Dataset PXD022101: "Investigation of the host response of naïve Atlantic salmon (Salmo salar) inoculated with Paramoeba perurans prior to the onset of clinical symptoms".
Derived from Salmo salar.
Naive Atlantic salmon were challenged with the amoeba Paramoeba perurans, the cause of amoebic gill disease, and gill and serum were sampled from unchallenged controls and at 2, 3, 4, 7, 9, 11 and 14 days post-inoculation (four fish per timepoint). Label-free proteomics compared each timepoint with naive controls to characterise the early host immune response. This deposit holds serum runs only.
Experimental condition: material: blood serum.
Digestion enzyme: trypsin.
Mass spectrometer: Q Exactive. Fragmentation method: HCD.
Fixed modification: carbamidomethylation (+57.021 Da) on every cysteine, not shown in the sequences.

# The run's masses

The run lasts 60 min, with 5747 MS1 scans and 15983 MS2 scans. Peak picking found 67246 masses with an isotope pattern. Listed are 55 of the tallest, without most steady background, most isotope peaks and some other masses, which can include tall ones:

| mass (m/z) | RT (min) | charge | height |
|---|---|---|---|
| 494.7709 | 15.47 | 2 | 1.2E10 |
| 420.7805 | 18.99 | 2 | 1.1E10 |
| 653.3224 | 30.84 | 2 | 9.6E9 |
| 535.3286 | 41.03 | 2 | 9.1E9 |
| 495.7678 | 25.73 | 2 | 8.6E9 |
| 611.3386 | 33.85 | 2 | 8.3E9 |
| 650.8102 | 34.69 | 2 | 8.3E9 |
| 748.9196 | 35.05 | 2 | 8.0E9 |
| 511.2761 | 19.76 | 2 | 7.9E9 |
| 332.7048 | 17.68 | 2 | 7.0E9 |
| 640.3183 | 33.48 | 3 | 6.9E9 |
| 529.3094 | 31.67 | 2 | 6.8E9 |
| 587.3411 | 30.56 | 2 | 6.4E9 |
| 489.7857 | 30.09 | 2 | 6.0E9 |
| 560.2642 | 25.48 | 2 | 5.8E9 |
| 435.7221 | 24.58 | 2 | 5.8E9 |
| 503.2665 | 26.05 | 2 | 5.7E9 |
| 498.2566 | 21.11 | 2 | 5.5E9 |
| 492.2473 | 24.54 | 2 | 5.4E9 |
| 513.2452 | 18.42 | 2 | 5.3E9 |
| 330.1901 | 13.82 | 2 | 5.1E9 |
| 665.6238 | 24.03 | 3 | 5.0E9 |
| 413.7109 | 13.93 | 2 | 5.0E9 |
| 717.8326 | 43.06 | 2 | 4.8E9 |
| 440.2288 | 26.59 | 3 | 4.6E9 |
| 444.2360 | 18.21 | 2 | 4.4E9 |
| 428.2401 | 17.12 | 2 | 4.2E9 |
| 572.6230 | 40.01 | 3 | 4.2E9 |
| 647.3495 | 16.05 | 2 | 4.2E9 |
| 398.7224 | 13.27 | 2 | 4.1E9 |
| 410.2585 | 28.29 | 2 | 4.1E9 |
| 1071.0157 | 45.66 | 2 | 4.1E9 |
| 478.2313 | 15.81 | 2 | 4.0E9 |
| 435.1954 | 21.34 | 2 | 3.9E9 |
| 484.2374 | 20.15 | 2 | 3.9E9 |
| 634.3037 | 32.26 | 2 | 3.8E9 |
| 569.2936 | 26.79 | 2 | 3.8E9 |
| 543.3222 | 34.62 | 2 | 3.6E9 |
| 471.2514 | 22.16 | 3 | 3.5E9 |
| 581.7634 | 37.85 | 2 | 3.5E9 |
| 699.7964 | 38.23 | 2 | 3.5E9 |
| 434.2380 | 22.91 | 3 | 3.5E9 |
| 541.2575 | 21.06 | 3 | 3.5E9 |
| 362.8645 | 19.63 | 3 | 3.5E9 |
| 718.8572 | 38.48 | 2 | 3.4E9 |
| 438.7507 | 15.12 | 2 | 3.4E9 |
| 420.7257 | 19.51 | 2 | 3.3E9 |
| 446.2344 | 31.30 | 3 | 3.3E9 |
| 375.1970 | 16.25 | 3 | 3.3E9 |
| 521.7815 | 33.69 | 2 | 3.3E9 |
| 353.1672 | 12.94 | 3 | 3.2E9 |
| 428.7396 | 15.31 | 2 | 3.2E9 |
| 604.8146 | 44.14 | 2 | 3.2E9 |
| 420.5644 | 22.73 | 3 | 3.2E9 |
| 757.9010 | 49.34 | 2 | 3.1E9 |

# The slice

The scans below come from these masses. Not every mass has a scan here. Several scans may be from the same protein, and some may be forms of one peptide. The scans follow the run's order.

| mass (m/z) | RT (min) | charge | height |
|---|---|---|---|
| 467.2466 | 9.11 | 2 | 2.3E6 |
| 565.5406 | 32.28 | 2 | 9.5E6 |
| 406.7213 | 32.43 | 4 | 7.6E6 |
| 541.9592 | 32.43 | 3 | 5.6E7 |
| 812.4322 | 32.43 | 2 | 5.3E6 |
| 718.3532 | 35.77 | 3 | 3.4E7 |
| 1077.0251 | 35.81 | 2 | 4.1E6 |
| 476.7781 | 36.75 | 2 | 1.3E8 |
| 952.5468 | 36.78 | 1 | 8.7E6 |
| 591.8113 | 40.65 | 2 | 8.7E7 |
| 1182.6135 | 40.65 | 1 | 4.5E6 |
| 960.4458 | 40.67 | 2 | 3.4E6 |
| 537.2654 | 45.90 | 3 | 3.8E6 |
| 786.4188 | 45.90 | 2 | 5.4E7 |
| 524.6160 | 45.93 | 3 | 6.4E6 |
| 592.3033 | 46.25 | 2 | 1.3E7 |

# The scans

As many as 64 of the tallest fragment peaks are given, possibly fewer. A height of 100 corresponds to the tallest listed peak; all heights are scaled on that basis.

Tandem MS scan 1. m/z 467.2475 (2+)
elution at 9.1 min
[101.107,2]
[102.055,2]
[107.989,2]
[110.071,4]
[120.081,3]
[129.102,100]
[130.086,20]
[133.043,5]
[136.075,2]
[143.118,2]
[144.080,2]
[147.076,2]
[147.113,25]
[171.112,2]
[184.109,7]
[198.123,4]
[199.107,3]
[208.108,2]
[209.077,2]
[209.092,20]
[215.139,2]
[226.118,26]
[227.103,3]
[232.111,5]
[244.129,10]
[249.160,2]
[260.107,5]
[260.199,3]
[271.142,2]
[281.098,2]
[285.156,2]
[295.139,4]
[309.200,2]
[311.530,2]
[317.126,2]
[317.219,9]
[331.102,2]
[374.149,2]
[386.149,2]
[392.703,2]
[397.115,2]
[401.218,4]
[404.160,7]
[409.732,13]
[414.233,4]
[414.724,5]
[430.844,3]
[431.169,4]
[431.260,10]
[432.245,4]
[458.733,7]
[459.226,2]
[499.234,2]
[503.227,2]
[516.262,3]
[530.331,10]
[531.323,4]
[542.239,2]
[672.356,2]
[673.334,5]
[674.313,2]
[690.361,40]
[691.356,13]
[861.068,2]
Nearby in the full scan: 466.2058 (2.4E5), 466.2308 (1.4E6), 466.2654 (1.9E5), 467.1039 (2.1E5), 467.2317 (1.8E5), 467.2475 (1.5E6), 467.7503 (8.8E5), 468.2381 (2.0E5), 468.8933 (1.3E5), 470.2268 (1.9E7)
Fragment assignments: y1 at 147.113 | y2 at 260.199 | y3 at 317.219 | y4 at 431.260 | y5 at 530.331 | y6 at 690.361 | y7²⁺ at 409.732 | b2 at 244.129 | b3 at 404.160 | b4 at 503.227 | y1-H2O at 129.102 | y1-NH3 at 130.086 | y4-NH3 at 414.233 | y6-NH3 at 673.334 | y7-NH3²⁺ at 401.218 | b2-H2O at 226.118 | b2-NH3 at 227.103 | b3-H2O at 386.149 | parent-NH3²⁺ at 458.733 | int(GL-CO) at 143.118 | int(GL) at 171.112 | int(CV-CO) at 232.111 | int(CV) at 260.107 | int(VNG) at 271.142 | int(NGL) at 285.156 | int(CVN) at 374.149 | int(CVNG) at 431.169 | imm K at 101.107 | imm C(cam) at 133.043
Match: DKCVNGLK
Confidence: probable, 90%

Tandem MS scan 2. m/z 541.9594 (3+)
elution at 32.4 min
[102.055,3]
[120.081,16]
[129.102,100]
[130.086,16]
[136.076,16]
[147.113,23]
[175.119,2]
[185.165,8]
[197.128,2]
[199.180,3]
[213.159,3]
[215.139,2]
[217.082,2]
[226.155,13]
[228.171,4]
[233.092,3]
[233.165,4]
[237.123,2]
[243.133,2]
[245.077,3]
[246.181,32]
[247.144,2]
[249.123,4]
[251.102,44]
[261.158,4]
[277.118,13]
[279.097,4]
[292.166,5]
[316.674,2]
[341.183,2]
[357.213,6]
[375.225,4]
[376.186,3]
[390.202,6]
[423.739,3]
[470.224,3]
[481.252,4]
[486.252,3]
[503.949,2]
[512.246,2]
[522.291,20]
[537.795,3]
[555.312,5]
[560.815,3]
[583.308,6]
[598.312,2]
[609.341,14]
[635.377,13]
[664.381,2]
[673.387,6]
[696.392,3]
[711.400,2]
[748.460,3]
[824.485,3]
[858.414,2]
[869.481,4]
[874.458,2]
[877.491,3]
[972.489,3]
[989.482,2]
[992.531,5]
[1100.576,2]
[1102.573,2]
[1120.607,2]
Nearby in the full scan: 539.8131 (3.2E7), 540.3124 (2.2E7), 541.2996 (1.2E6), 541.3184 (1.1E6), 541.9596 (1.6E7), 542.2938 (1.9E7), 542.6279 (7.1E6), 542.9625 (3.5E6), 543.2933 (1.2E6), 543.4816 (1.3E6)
Fragment assignments: y1 at 147.113 | y2 at 246.181 | y3 at 375.225 | y4 at 522.291 | y5 at 635.377 | y6 at 748.460 | y7 at 877.491 | y8 at 992.531 | y9²⁺ at 560.815 | y10²⁺ at 609.341 | y11²⁺ at 673.387 | b2 at 279.097 | b5²⁺ at 316.674 | b8 at 989.482 | b9 at 1102.573 | y1-H2O at 129.102 | y1-NH3 at 130.086 | y2-H2O at 228.171 | y3-H2O at 357.213 | y11-H2O²⁺ at 664.381 | b8-H2O²⁺ at 486.252 | a2 at 251.102 | int(EL-CO) at 215.139 | int(DE-CO) at 217.082 | int(KP) at 226.155 | int(IF-CO) at 233.165 | int(EL) at 243.133 | int(DE) at 245.077 | int(FE-CO) at 249.123 | int(IF) at 261.158 | int(FE) at 277.118 | int(YK) at 292.166 | int(PKD) at 341.183 | int(FEV) at 376.186 | int(IFE) at 390.202 | int(PKDE) at 470.224 | int(PKDEL) at 583.308 | int(PKDELI) at 696.392 | imm E at 102.055 | imm F at 120.081 | imm Y at 136.076
Match: DYKPKDELIFEVK
Confidence: confident, 99%

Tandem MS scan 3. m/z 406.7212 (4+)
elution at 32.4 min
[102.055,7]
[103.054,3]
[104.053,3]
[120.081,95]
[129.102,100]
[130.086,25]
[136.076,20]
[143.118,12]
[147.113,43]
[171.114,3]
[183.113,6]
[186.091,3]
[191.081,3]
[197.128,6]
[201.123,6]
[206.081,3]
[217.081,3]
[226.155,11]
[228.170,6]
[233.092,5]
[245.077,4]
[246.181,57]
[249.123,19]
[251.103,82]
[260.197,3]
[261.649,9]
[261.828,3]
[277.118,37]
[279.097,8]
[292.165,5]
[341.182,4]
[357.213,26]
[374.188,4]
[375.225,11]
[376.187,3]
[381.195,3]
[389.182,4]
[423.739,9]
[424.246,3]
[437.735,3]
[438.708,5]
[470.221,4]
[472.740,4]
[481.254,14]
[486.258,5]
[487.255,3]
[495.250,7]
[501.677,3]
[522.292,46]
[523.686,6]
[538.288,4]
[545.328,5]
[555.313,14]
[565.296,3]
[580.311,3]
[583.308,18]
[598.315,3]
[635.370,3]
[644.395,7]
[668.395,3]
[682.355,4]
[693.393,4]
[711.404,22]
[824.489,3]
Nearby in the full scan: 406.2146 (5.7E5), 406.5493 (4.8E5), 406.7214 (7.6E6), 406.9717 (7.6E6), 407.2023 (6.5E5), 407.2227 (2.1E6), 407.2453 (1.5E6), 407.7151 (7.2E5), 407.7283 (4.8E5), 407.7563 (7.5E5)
Same neutral mass as scan 2, at another charge and at about the same time. The peaks in common include that scan's b2, y1, y2, y3, y4 and y5.
Fragment assignments: y1 at 147.113 | y2 at 246.181 | y3 at 375.225 | y4 at 522.292 | y4²⁺ at 261.649 | y5 at 635.370 | b2 at 279.097 | b6²⁺ at 374.188 | b7²⁺ at 438.708 | b8²⁺ at 495.250 | y1-H2O at 129.102 | y1-NH3 at 130.086 | y2-H2O at 228.170 | y3-H2O at 357.213 | b3-H2O at 389.182 | a2 at 251.103 | int(DE-CO) at 217.081 | int(KP) at 226.155 | int(DE) at 245.077 | int(FE-CO) at 249.123 | int(FE) at 277.118 | int(YK) at 292.165 | int(PKD) at 341.182 | int(FEV) at 376.187 | int(PKDE) at 470.221 | int(KDEL) at 486.258 | int(PKDEL) at 583.308 | imm E at 102.055 | imm F at 120.081 | imm Y at 136.076
Match: DYKPKDELIFEVK
Confidence: confident, 99%

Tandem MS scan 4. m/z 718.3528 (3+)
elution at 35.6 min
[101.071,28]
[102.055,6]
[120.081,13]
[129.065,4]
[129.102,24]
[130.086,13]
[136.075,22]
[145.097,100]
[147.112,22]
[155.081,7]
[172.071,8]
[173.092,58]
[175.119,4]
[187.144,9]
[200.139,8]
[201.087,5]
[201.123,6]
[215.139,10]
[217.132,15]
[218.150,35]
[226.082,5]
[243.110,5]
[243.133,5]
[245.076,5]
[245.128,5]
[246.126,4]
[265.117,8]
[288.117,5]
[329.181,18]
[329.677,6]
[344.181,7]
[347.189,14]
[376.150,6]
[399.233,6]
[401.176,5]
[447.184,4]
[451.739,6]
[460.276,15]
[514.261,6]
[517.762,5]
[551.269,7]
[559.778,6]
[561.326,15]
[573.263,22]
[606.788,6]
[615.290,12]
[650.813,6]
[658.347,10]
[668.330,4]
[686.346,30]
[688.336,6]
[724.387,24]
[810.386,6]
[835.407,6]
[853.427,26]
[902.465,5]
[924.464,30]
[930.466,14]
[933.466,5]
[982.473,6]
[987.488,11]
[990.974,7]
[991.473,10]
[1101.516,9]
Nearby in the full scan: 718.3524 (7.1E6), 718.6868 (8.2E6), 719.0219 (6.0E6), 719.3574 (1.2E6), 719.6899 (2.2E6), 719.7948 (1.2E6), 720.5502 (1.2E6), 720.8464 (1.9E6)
Fragment assignments: y1 at 147.112 | y2 at 218.150 | y3 at 347.189 | y4 at 460.276 | y5 at 561.326 | y6 at 724.387 | y7 at 853.427 | y8 at 924.464 | y16²⁺ at 933.466 | y17²⁺ at 990.974 | b2 at 173.092 | b3 at 288.117 | b5 at 573.263 | b6 at 686.346 | b8 at 930.466 | b9 at 987.488 | b10 at 1101.516 | b10²⁺ at 551.269 | b11²⁺ at 615.290 | b12²⁺ at 650.813 | y1-H2O at 129.102 | y1-NH3 at 130.086 | y2-H2O at 200.139 | y2-NH3 at 201.123 | y3-H2O at 329.181 | y7-H2O at 835.407 | y9-H2O²⁺ at 517.762 | y17-NH3²⁺ at 982.473 | b2-H2O at 155.081 | b6-H2O at 668.330 | b11-NH3²⁺ at 606.788 | a2 at 145.097 | a6 at 658.347 | a8 at 902.465 | int(GN) at 172.071 | int(TL-CO) at 187.144 | int(AE) at 201.087 | int(TL) at 215.139 | int(PF-CO) at 217.132 | int(NQ) at 243.110 | int(LE) at 243.133 | int(DE) at 245.076 | int(PF) at 245.128 | int(YT) at 265.117 | int(TLE) at 344.181 | int(ERL) at 399.233 | int(DER) at 401.176 | int(DERL) at 514.261 | imm Q at 101.071 | imm E at 102.055 | imm F at 120.081 | imm Y at 136.075 | y17²⁺ iso1 at 991.473
Match: TADERLPFGNQAEYTLEAK
Confidence: confident, 99%

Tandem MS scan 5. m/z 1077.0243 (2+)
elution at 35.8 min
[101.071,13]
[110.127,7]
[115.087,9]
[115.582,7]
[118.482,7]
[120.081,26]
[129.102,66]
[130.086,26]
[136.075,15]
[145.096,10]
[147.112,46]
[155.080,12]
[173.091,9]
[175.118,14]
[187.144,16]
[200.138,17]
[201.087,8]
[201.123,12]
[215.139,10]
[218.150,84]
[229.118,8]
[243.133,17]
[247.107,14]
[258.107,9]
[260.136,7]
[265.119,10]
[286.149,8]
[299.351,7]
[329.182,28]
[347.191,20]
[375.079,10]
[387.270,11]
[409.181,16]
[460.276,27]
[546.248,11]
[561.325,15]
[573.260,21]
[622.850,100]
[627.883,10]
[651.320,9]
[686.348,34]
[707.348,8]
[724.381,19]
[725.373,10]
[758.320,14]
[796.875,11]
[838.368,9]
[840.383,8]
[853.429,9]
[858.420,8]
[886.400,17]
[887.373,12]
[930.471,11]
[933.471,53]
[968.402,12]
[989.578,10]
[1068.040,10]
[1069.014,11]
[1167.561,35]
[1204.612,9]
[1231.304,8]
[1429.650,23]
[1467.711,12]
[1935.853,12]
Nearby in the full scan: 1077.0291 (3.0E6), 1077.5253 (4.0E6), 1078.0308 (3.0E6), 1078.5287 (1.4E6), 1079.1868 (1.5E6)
Same neutral mass as scan 4, at another charge and at about the same time. The peaks in common include scan 4's y1, y2, y3, y4, y5, y6, y7 and y16²⁺.
Fragment assignments: y1 at 147.112 | y2 at 218.150 | y3 at 347.191 | y4 at 460.276 | y5 at 561.325 | y6 at 724.381 | y7 at 853.429 | y13 at 1467.711 | y16²⁺ at 933.471 | b2 at 173.091 | b5 at 573.260 | b6 at 686.348 | b8 at 930.471 | b13 at 1429.650 | b14²⁺ at 796.875 | y1-H2O at 129.102 | y1-NH3 at 130.086 | y2-H2O at 200.138 | y2-NH3 at 201.123 | y3-H2O at 329.182 | y6-NH3 at 707.348 | b2-H2O at 155.080 | a2 at 145.096 | parent-H2O²⁺ at 1068.040 | int(TL-CO) at 187.144 | int(AE) at 201.087 | int(TL) at 215.139 | int(LE) at 243.133 | int(YT-H2O) at 247.107 | int(YT) at 265.119 | int(ER) at 286.149 | imm Q at 101.071 | imm F at 120.081 | imm Y at 136.075
Match: TADERLPFGNQAEYTLEAK
Confidence: confident, 99%

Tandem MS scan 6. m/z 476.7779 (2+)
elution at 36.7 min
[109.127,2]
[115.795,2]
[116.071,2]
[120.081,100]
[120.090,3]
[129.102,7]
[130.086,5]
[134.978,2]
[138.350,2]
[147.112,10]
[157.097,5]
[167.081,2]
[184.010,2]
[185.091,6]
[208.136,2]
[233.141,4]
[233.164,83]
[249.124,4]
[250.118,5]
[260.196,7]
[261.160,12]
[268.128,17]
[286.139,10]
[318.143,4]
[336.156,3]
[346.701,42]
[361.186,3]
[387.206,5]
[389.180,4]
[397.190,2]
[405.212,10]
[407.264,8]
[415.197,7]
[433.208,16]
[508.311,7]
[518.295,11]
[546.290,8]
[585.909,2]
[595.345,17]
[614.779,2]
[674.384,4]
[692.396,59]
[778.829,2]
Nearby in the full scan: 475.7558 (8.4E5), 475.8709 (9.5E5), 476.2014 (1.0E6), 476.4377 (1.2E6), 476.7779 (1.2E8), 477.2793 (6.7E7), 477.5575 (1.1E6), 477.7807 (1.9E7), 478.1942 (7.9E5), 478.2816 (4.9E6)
Fragment assignments: y1 at 147.112 | y2 at 260.196 | y3 at 407.264 | y4 at 508.311 | y5 at 595.345 | y6 at 692.396 | y6²⁺ at 346.701 | b2 at 261.160 | b5 at 546.290 | y1-H2O at 129.102 | y1-NH3 at 130.086 | y6-H2O at 674.384 | a2 at 233.164 | a5 at 518.295 | int(PS-CO) at 157.097 | int(PS-H2O) at 167.081 | int(PS) at 185.091 | int(TF) at 249.124 | int(PST-H2O) at 268.128 | int(PST) at 286.139 | int(STF-H2O) at 318.143 | int(STF) at 336.156 | int(FPST) at 433.208 | imm F at 120.081
Match: IFPSTFLK
Confidence: confident, 99%

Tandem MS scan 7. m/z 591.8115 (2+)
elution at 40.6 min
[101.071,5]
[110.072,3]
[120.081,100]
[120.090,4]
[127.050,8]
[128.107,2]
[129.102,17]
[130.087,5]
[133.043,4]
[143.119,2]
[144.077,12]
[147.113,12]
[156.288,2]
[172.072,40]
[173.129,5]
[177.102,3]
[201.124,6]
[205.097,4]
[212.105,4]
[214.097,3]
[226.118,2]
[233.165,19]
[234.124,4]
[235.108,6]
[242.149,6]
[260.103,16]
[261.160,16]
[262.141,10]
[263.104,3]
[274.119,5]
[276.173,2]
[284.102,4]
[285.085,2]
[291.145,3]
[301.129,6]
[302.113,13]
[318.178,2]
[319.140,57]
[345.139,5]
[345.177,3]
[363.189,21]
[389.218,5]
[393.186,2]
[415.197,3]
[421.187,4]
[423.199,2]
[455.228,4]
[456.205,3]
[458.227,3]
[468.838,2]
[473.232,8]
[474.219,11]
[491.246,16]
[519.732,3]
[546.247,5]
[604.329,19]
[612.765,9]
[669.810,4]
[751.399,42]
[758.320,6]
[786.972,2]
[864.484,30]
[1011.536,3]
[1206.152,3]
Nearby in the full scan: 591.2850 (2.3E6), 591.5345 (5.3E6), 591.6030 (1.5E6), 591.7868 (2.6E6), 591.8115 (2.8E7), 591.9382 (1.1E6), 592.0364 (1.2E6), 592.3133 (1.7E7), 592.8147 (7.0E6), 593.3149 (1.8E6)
Fragment assignments: y1 at 147.113 | y2 at 262.141 | y3 at 363.189 | y4 at 491.246 | y5 at 604.329 | y6 at 751.399 | y7 at 864.484 | b2 at 172.072 | b3 at 319.140 | y1-H2O at 129.102 | y1-NH3 at 130.087 | y3-H2O at 345.177 | y4-H2O at 473.232 | y4-NH3 at 474.219 | b3-H2O at 301.129 | b3-NH3 at 302.113 | b4-NH3 at 415.197 | a2 at 144.077 | a3 at 291.145 | int(GF-CO) at 177.102 | int(GF) at 205.097 | int(FL-CO) at 233.165 | int(IQ) at 242.149 | int(FL) at 261.160 | int(QTD) at 345.139 | int(FIQ) at 389.218 | int(IQTD) at 458.227 | imm Q at 101.071 | imm F at 120.081
Match: NGFLFIQTDK
Confidence: confident, 99%

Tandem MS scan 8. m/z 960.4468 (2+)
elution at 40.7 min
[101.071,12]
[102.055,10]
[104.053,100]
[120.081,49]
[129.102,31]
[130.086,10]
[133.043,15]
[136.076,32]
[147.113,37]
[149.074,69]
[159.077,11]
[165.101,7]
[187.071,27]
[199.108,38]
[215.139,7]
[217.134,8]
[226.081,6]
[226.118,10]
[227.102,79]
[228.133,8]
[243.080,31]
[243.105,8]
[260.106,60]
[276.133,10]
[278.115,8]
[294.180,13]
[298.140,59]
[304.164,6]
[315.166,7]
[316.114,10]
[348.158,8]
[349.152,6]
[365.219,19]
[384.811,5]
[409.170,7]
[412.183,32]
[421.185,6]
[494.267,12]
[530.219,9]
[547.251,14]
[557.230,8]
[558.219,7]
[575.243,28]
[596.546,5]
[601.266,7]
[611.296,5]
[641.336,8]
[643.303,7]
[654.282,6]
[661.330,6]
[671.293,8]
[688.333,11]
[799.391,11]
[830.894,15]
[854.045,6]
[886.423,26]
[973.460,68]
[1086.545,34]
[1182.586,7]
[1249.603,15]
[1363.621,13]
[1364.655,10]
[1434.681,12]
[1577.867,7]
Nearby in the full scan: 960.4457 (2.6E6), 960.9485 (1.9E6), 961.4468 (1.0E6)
Fragment assignments: y1 at 147.113 | y2 at 294.180 | y3 at 365.219 | y4 at 494.267 | y5 at 641.336 | y7 at 799.391 | y8 at 886.423 | y9 at 973.460 | y10 at 1086.545 | y11 at 1249.603 | y13 at 1434.681 | y15²⁺ at 830.894 | b2 at 260.106 | b5 at 557.230 | b6 at 671.293 | y1-H2O at 129.102 | y1-NH3 at 130.086 | b2-NH3 at 243.080 | int(GT) at 159.077 | int(PE-CO) at 199.108 | int(QP) at 226.118 | int(PE) at 227.102 | int(NY) at 278.115 | int(PEA) at 298.140 | int(FEA) at 348.158 | int(ANY) at 349.152 | int(PEAN) at 412.183 | int(PEANY) at 575.243 | int(PEANYI) at 688.333 | imm Q at 101.071 | imm E at 102.055 | imm M at 104.053 | imm F at 120.081 | imm Y at 136.076
Match: MQPEANYISSGTFEAFK
Confidence: confident, 99%

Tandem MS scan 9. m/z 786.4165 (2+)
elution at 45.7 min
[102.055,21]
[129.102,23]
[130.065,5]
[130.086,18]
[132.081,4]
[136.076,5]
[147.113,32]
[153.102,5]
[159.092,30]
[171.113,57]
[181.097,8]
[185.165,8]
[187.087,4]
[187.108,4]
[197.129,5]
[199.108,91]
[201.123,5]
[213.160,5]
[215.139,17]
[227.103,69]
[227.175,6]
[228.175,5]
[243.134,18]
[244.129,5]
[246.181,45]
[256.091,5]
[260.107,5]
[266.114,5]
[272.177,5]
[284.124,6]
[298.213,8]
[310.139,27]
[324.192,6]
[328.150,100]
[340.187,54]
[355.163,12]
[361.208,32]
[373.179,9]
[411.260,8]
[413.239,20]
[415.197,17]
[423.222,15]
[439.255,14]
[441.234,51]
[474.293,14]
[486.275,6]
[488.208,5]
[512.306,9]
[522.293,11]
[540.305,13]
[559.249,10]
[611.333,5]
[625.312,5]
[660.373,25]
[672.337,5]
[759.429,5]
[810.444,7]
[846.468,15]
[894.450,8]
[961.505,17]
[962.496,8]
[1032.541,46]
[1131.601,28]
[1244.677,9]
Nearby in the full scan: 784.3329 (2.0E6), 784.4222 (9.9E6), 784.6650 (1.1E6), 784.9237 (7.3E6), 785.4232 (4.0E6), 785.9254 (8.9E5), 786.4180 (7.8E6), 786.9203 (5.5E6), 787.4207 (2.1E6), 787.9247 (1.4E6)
Fragment assignments: y1 at 147.113 | y2 at 246.181 | y3 at 361.208 | y4 at 474.293 | y5 at 660.373 | y6 at 759.429 | y7 at 846.468 | y8 at 961.505 | y9 at 1032.541 | y10 at 1131.601 | y11 at 1244.677 | b2 at 199.108 | b3 at 328.150 | b4 at 441.234 | b5 at 540.305 | b6 at 611.333 | y1-H2O at 129.102 | y1-NH3 at 130.086 | b2-H2O at 181.097 | b3-H2O at 310.139 | b4-H2O at 423.222 | b5-H2O at 522.293 | b9-H2O at 894.450 | a2 at 171.113 | a4 at 413.239 | a5 at 512.306 | int(LV-CO) at 185.165 | int(SV) at 187.108 | int(LV) at 213.160 | int(EL-CO) at 215.139 | int(PE) at 227.103 | int(EL) at 243.134 | int(PEL) at 340.187 | int(WID) at 415.197 | int(PELV) at 439.255 | imm E at 102.055 | imm W at 159.092
Match: TPELVADSVWIDVK
Confidence: confident, 99%

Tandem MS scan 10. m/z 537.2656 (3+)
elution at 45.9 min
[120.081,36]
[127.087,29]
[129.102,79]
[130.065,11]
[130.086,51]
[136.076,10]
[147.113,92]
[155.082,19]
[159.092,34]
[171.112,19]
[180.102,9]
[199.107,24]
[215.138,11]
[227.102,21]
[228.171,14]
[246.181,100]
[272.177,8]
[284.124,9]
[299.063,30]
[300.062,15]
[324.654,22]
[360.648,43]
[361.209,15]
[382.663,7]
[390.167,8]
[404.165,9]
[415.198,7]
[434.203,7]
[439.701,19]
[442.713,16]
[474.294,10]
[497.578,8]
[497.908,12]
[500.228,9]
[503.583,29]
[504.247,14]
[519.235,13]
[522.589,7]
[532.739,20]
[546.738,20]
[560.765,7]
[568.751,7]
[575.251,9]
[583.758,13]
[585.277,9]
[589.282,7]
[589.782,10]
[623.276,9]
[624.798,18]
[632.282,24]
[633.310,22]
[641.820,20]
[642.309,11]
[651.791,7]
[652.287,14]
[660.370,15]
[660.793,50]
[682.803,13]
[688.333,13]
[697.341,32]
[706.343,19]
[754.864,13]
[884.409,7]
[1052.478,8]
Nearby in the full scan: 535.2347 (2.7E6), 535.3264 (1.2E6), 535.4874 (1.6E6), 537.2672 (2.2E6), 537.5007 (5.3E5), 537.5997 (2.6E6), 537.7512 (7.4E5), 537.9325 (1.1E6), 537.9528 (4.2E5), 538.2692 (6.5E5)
Compared with scan 9, the neutral mass is about 37.96 Da heavier. The peaks in common include scan 9's b2, y1, y2, y3, y4 and y5.
Fragment assignments: y1 at 147.113 | y2 at 246.181 | y3 at 361.209 | y4 at 474.294 | y5 at 660.370 | y8²⁺ at 500.228 | y10²⁺ at 585.277 | y11²⁺ at 641.820 | y12²⁺ at 706.343 | y13²⁺ at 754.864 | y13³⁺ at 503.583 | b2 at 199.107 | y1-H2O at 129.102 | y1-NH3 at 130.086 | y2-H2O at 228.171 | y9-H2O at 1052.478 | y11-NH3²⁺ at 633.310 | y12-H2O²⁺ at 697.341 | a2 at 171.112 | int(WID) at 415.198 | imm W at 159.092
Match: TPELVADSVWIDVK plus a potassium ion in place of a proton (+37.956 Da), site not determined
Confidence: probable, 90%

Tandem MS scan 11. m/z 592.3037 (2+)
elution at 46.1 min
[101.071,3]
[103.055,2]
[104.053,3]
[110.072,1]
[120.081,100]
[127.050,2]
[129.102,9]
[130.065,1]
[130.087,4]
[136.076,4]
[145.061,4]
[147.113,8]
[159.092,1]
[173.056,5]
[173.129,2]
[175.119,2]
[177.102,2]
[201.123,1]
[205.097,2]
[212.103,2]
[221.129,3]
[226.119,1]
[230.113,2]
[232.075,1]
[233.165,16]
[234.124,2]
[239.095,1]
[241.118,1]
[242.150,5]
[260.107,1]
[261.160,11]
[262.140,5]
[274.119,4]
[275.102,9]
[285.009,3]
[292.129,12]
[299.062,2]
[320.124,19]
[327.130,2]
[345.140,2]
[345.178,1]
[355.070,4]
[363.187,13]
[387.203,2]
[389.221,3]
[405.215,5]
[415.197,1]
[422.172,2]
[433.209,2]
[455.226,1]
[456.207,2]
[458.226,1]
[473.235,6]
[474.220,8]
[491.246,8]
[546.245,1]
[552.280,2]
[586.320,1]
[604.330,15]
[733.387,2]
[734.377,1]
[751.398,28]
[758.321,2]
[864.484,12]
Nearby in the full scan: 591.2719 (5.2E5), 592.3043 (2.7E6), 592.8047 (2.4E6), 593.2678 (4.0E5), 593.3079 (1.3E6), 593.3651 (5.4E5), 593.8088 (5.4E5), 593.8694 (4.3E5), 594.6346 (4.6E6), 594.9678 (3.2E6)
Compared with scan 7, this peptide measures about 0.98 Da heavier. Shared peaks include scan 7's y1, y2, y3, y4, y5, y6 and y7. Shifted by that mass: scan 7's b2 to 173.056, b3 to 320.124.
Fragment assignments: y1 at 147.113 | y2 at 262.140 | y3 at 363.187 | y4 at 491.246 | y5 at 604.330 | y6 at 751.398 | y7 at 864.484 | b2 at 173.056 | b3 at 320.124 | b4 at 433.209 | y1-H2O at 129.102 | y1-NH3 at 130.087 | y3-H2O at 345.178 | y4-H2O at 473.235 | y4-NH3 at 474.220 | y5-H2O at 586.320 | y6-H2O at 733.387 | y6-NH3 at 734.377 | b4-H2O at 415.197 | a2 at 145.061 | a3 at 292.129 | a4 at 405.215 | int(GF-CO) at 177.102 | int(GF) at 205.097 | int(QT-H2O) at 212.103 | int(QT) at 230.113 | int(FL-CO) at 233.165 | int(IQ) at 242.150 | int(FL) at 261.160 | int(QTD-H2O) at 327.130 | int(QTD) at 345.140 | int(FIQ) at 389.221 | int(IQTD) at 458.226 | imm Q at 101.071 | imm F at 120.081
Match: N[+0.9840]GFLFIQTDK
Confidence: confident, 99%

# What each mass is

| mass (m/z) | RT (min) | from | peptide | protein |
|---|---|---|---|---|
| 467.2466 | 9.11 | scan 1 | DKCVNGLK | Complement C5 isoform X1 (A0A1S3PRG9) |
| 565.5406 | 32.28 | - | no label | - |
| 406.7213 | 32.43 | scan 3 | DYKPKDELIFEVK | Complement C5 isoform X1 (A0A1S3PRG9) |
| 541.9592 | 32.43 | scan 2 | DYKPKDELIFEVK | Complement C5 isoform X1 (A0A1S3PRG9) |
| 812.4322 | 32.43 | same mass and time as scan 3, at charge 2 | DYKPKDELIFEVK | Complement C5 isoform X1 (A0A1S3PRG9) |
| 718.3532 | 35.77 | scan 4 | TADERLPFGNQAEYTLEAK | Complement C5 isoform X1 (A0A1S3PRG9) |
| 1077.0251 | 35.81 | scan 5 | TADERLPFGNQAEYTLEAK | Complement C5 isoform X1 (A0A1S3PRG9) |
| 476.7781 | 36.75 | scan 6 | IFPSTFLK | Complement C5 isoform X1 (A0A1S3PRG9) |
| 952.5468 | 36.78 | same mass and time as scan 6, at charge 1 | IFPSTFLK | Complement C5 isoform X1 (A0A1S3PRG9) |
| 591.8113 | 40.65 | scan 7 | NGFLFIQTDK | Complement C5 isoform X1 (A0A1S3PRG9) |
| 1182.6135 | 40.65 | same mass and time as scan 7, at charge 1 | NGFLFIQTDK | Complement C5 isoform X1 (A0A1S3PRG9) |
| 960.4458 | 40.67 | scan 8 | MQPEANYISSGTFEAFK | Complement C5 isoform X1 (A0A1S3PRG9) |
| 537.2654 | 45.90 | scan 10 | TPELVADSVWIDVK with a potassium ion in place of a proton (+37.956 Da) (unlocalised) | Complement C5 isoform X1 (A0A1S3PRG9) |
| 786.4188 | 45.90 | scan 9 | TPELVADSVWIDVK | Complement C5 isoform X1 (A0A1S3PRG9) |
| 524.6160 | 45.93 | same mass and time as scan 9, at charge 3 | TPELVADSVWIDVK | Complement C5 isoform X1 (A0A1S3PRG9) |
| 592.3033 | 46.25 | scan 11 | N[+0.9840]GFLFIQTDK | Complement C5 isoform X1 (A0A1S3PRG9) |

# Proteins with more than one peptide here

- Scans 1, 2, 3, 4, 5, 6, 7, 8, 9, 10 and 11: 7 peptides of Complement C5 isoform X1 (c5, A0A1S3PRG9). These scans cover residues 88-95, 122-131, 231-247, 441-459, 555-576 and 585-597 of its 1692 residues.